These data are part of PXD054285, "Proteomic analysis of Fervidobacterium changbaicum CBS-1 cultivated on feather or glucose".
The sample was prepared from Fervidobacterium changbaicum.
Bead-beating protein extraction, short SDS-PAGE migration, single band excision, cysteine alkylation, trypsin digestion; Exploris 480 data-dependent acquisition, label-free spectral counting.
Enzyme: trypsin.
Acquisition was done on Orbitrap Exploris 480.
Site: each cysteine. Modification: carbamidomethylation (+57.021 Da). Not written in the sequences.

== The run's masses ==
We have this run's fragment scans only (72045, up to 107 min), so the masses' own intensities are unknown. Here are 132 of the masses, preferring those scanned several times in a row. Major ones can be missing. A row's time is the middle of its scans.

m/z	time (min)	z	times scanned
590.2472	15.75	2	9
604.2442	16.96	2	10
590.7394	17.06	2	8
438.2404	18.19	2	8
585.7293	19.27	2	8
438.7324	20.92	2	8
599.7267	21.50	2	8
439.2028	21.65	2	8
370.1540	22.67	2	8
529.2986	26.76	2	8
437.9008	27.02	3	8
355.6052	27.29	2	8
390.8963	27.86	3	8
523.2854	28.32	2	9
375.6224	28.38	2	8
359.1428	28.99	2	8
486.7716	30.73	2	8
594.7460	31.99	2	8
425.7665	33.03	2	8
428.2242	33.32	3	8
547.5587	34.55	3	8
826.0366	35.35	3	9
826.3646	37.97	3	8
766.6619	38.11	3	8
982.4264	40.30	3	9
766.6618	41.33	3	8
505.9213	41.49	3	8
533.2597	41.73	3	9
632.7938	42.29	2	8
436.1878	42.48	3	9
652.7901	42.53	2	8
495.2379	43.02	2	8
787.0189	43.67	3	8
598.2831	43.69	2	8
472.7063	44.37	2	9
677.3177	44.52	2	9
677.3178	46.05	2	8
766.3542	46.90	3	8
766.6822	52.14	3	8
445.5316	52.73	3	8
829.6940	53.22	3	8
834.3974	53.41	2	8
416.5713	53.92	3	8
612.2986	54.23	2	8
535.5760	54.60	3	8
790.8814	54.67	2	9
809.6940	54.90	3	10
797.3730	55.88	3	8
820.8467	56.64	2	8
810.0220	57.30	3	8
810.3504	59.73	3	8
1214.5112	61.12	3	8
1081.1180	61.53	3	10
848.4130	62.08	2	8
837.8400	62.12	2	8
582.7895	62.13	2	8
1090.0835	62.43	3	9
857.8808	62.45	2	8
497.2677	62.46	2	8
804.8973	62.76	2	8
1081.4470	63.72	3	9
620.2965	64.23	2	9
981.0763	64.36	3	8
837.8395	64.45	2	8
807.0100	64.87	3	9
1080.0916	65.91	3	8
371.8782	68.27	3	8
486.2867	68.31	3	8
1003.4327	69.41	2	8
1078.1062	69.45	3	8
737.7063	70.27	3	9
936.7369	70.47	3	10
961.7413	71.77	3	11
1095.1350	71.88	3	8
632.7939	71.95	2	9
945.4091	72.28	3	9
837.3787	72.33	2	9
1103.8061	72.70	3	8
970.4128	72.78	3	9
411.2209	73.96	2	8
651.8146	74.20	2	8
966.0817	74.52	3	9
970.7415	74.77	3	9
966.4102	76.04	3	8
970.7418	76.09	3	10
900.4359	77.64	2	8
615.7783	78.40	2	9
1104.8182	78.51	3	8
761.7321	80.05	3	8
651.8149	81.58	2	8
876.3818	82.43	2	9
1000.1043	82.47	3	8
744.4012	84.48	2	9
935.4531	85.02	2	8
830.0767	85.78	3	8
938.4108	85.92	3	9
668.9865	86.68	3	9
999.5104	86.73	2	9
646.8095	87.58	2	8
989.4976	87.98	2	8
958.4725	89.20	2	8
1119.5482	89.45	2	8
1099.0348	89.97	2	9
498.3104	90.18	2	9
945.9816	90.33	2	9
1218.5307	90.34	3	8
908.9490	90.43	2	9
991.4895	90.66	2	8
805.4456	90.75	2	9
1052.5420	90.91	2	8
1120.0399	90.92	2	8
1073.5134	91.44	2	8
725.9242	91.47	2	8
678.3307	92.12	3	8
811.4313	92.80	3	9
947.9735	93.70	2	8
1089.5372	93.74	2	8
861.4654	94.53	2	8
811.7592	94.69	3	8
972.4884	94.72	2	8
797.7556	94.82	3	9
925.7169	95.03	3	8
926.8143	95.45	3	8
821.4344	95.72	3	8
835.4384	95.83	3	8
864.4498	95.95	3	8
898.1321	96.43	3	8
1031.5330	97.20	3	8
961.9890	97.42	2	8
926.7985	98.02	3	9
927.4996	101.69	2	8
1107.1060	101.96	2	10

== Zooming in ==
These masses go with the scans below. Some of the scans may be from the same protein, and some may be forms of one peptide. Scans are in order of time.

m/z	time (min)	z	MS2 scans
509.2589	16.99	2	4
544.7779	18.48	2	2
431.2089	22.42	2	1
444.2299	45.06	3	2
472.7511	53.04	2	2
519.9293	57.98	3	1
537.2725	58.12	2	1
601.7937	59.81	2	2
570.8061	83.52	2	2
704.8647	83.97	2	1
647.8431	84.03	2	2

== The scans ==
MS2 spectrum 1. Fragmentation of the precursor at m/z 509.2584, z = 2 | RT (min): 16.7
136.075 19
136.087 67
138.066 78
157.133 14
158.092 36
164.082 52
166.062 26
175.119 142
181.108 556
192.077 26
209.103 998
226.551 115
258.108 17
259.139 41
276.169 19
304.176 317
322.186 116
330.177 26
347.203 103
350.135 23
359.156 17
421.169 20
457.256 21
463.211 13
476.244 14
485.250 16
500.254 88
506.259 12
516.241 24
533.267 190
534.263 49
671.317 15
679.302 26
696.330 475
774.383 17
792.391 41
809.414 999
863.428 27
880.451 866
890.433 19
Proposed peptides:
- HALYGEATR	confident, 99%
Peak assignments:
175.119: y1
276.169: y2
347.203: y3
476.244: y4
533.267: y5
696.330: y6
809.414: y7
880.451: y8
209.103: b2
322.186: b3
485.250: b4
671.317: b6
158.092: y1-NH3
259.139: y2-NH3
330.177: y3-NH3
516.241: y5-NH3
679.302: y6-NH3
792.391: y7-NH3
863.428: y8-NH3
304.176: b3-H2O
181.108: a2
457.256: a4
500.254: parent-H2O(2+)
258.108: internal GEA
350.135: internal YGE
359.156: internal GEAT
421.169: internal YGEA
136.075: imm Y

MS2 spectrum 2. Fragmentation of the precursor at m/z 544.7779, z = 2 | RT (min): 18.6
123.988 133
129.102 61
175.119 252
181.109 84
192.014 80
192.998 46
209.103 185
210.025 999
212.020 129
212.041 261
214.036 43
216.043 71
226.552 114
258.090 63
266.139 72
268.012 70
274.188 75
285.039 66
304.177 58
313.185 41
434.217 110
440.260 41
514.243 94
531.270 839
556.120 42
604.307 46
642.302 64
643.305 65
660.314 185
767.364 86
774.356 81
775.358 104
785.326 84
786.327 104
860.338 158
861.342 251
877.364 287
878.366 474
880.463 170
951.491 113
Compared with scan 1, the neutral mass is about 71.04 Da heavier. The peaks in common include scan 1's b2. Moved by the same mass: scan 1's y5 to 604.307 (y6 here), y6 to 767.364 (y7 here), y7 to 880.463 (y8 here), y8 to 951.491 (y9 here).
Proposed peptides:
- HALYGEATRA	fairly confident, 90%
Peak assignments:
604.307: y6
767.364: y7
880.463: y8
951.491: y9
209.103: b2
304.177: b3-H2O
181.109: a2

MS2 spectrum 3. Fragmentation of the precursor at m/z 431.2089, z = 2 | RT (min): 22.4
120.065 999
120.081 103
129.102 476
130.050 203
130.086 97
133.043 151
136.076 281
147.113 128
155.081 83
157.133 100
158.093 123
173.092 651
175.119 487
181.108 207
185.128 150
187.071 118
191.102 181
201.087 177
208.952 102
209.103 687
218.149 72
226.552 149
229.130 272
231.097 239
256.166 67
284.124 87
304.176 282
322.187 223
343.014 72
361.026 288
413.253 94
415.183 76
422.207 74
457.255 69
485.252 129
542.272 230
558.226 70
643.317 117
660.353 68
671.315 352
Compared with scan 1, this peptide measures about 156.10 Da lighter. The peaks in common include that scan's b2, b3, b4 and b6. Moved by the same mass: scan 1's y2 to 120.065 (y1 here), y3 to 191.102 (y2 here).
Proposed peptides:
- HALYGEAT	confident, 99%
Peak assignments:
120.065: y1
191.102: y2
209.103: b2
322.187: b3
485.252: b4
542.272: b5
671.315: b6
173.092: y2-H2O
304.176: b3-H2O
181.108: a2
457.255: a4
643.317: a6
422.207: parent-H2O(2+)
157.133: internal AL-CO
185.128: internal AL
187.071: internal GE
201.087: internal EA
136.076: imm Y

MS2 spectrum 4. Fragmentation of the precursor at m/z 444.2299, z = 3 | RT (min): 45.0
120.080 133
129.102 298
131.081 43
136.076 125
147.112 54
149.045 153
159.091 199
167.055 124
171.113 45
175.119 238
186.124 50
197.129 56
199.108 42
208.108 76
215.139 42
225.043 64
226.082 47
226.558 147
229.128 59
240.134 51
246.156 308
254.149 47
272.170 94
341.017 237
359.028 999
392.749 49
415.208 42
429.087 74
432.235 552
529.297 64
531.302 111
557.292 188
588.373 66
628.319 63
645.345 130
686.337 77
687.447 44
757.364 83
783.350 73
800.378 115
Proposed peptides:
- KEEGIENVWAR	confident, 99%
Peak assignments:
175.119: y1
246.156: y2
432.235: y3
531.302: y4
645.345: y5
557.292: b5
686.337: b6
800.378: b7
229.128: y2-NH3
415.208: y3-NH3
208.108: y3-NH3(2+)
628.319: y5-NH3
757.364: y6-NH3
240.134: b2-H2O
783.350: b7-NH3
529.297: a5
171.113: internal GI
159.091: imm W

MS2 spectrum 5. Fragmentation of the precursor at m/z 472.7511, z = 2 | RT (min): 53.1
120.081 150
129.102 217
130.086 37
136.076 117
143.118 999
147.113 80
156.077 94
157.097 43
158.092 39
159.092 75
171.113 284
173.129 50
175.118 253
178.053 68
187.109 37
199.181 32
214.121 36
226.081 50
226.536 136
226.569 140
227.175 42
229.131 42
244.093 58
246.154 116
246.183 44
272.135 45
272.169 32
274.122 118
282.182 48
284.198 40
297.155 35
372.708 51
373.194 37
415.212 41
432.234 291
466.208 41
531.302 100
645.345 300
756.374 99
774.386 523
Relative to scan 4, the neutral mass is about 386.18 Da lighter. Recurring here: scan 4's y1, y2, y3, y4 and y5. Moved by the same mass: that scan's b5 to 171.113 (b2 here).
Proposed peptides:
- GIENVWAR	confident, 99%
Peak assignments:
175.118: y1
246.154: y2
432.234: y3
531.302: y4
645.345: y5
774.386: y6
171.113: b2
158.092: y1-NH3
229.131: y2-NH3
415.212: y3-NH3
756.374: y6-H2O
143.118: a2
226.081: internal EN-H2O
244.093: internal EN
159.092: imm W

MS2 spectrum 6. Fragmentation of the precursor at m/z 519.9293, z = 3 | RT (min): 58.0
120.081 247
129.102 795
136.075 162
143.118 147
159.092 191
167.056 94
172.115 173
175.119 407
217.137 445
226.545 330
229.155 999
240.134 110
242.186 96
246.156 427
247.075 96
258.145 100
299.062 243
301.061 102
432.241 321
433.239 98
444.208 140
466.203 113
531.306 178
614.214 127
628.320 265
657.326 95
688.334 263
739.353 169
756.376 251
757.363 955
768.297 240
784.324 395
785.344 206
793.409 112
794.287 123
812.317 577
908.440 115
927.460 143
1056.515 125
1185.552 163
Against scan 4, this peptide measures about 227.10 Da heavier. Recurring here: that scan's y1, y2 and y4.
Proposed peptides:
- MLKEEGIEN[Ammonia-loss]VWAR	leaning, 75%
Peak assignments:
175.119: y1
246.156: y2
531.306: y4
628.320: y5
757.363: y6
927.460: y8
1056.515: y9
1185.552: y10
657.326: y11(2+)
688.334: b6
739.353: y6-H2O
217.137: a2
240.134: internal KE-H2O
242.186: internal LK
258.145: internal KE
444.208: internal KEEG
159.092: imm W

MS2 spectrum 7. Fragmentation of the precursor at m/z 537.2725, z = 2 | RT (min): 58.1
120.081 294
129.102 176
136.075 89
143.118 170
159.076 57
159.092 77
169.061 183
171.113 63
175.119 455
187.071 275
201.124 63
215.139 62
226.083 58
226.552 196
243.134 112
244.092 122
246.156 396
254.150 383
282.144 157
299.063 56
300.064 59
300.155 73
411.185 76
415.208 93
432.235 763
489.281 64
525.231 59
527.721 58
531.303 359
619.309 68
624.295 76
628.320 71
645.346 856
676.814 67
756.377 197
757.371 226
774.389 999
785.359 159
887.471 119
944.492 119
Relative to scan 5, this peptide measures about 129.04 Da heavier. Recurring here: that scan's y1, y2, y3, y4, y5 and y6. Shifted by that mass: scan 5's b2 to 300.155 (b3 here).
Proposed peptides:
- EGIENVWAR	confident, 99%
Peak assignments:
175.119: y1
246.156: y2
432.235: y3
531.303: y4
645.346: y5
774.389: y6
887.471: y7
944.492: y8
187.071: b2
300.155: b3
415.208: y3-NH3
628.320: y5-NH3
756.377: y6-H2O
169.061: b2-H2O
282.144: b3-H2O
411.185: b4-H2O
525.231: b5-H2O
624.295: b6-H2O
159.076: a2
143.118: internal GI-CO
171.113: internal GI
215.139: internal IE-CO
226.083: internal EN-H2O
243.134: internal IE
244.092: internal EN
159.092: imm W

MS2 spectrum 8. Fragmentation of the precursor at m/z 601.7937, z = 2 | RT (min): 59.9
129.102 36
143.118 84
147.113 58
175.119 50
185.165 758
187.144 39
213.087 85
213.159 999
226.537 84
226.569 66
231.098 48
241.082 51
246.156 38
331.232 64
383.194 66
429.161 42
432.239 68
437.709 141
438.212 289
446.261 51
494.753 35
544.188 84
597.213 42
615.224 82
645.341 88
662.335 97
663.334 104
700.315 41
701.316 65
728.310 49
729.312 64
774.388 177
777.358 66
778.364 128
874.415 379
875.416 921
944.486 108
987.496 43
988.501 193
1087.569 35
Against scan 4, the neutral mass is about 128.10 Da lighter. Shared peaks include that scan's y1, y2, y3 and y5.
Proposed peptides:
- EEGIENVWAR	fairly confident, 90%
Peak assignments:
175.119: y1
246.156: y2
432.239: y3
645.341: y5
774.388: y6
944.486: y8
241.082: b2-H2O
231.098: a2
Another precursor seems to contribute: IVIPDSEDALK (2+), giving y1 147.113, b2 213.159, y3 331.232, y4 446.261, y6 662.335, y7 777.358, y8 874.415, y9 987.496

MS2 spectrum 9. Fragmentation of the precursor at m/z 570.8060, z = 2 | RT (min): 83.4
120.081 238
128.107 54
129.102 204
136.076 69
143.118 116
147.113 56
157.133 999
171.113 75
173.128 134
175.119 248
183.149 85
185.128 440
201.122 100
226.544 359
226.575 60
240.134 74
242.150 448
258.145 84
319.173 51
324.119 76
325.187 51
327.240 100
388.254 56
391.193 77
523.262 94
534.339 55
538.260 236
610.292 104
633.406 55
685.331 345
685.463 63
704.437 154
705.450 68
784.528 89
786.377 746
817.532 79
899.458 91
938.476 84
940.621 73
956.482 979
Proposed peptides:
- ALGLTFFSER	confident, 99%
Peak assignments:
175.119: y1
391.193: y3
538.260: y4
685.331: y5
786.377: y6
899.458: y7
956.482: y8
185.128: b2
242.150: b3
938.476: y8-H2O
157.133: a2
143.118: internal LG-CO
171.113: internal LG
120.081: imm F

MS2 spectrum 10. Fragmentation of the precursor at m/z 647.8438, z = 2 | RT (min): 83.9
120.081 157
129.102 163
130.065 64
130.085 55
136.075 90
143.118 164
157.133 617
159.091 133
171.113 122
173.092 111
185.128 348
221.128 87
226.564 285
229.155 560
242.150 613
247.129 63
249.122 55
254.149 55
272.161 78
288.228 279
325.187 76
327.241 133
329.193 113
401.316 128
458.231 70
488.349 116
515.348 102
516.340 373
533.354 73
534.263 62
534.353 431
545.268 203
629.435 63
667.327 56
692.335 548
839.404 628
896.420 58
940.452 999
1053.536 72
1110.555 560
Against scan 9, the neutral mass is about 154.08 Da heavier. Shared peaks include that scan's b2 and b3. Moved by the same mass: scan 9's y1 to 329.193 (y3 here), y3 to 545.268 (y5 here), y4 to 692.335 (y6 here), y5 to 839.404 (y7 here), y6 to 940.452 (y8 here).
Proposed peptides:
- ALGLTFFSERPG	confident, 99%
Peak assignments:
173.092: y2
329.193: y3
458.231: y4
545.268: y5
692.335: y6
839.404: y7
940.452: y8
1053.536: y9
1110.555: y10
185.128: b2
242.150: b3
157.133: a2
143.118: internal LG-CO
171.113: internal LG
221.128: internal TF-CO
249.122: internal TF
254.149: internal GLT-H2O
272.161: internal GLT
120.081: imm F

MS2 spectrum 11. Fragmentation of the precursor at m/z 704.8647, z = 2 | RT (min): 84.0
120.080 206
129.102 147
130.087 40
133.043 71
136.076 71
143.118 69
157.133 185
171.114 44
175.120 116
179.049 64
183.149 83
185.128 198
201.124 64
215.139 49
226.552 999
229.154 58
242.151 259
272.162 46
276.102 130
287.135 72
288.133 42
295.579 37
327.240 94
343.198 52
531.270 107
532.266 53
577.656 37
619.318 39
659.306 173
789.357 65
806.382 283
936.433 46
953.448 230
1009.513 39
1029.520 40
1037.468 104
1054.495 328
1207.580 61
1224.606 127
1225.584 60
Compared with scan 10, the neutral mass is about 114.04 Da heavier. Recurring here: scan 10's b2 and b3. Shifted by that mass: scan 10's y2 to 287.135 (y3 here), y5 to 659.306 (y6 here), y6 to 806.382 (y7 here), y7 to 953.448 (y8 here), y8 to 1054.495 (y9 here).
Proposed peptides:
- ALGLTFFSERPGN	confident, 99%
Peak assignments:
287.135: y3
659.306: y6
806.382: y7
953.448: y8
1054.495: y9
1224.606: y11
185.128: b2
242.151: b3
789.357: y7-NH3
1037.468: y9-NH3
1207.580: y11-NH3
157.133: a2
143.118: internal LG-CO
171.114: internal LG
215.139: internal LT
272.162: internal GLT
120.080: imm F

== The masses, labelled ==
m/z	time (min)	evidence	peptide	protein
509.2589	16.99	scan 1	HALYGEATR	Alanine--glyoxylate aminotransferase family protein (A0ABX5QQ07)
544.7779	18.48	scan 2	HALYGEATRA	Alanine--glyoxylate aminotransferase family protein (A0ABX5QQ07)
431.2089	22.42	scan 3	HALYGEAT	Alanine--glyoxylate aminotransferase family protein (A0ABX5QQ07)
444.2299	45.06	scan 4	KEEGIENVWAR	Alanine--glyoxylate aminotransferase family protein (A0ABX5QQ07)
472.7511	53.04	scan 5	GIENVWAR	Alanine--glyoxylate aminotransferase family protein (A0ABX5QQ07)
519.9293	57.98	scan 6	MLKEEGIEN[Ammonia-loss]VWAR (uncertain)	Alanine--glyoxylate aminotransferase family protein (A0ABX5QQ07), if the peptide is right
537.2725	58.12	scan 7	EGIENVWAR	Alanine--glyoxylate aminotransferase family protein (A0ABX5QQ07)
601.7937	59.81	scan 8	EEGIENVWAR	Alanine--glyoxylate aminotransferase family protein (A0ABX5QQ07)
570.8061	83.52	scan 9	ALGLTFFSER	Alanine--glyoxylate aminotransferase family protein (A0ABX5QQ07)
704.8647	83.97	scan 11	ALGLTFFSERPGN	Alanine--glyoxylate aminotransferase family protein (A0ABX5QQ07)
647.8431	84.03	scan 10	ALGLTFFSERPG	Alanine--glyoxylate aminotransferase family protein (A0ABX5QQ07)

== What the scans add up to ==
- Scans 1, 2, 3, 4, 5, 7, 8, 9, 10 and 11: 10 peptides of Alanine--glyoxylate aminotransferase family protein (CBS1_01050, A0ABX5QQ07). These scans cover residues 254-274 and 278-290 of its 380 residues. Scan 6 may belong here too.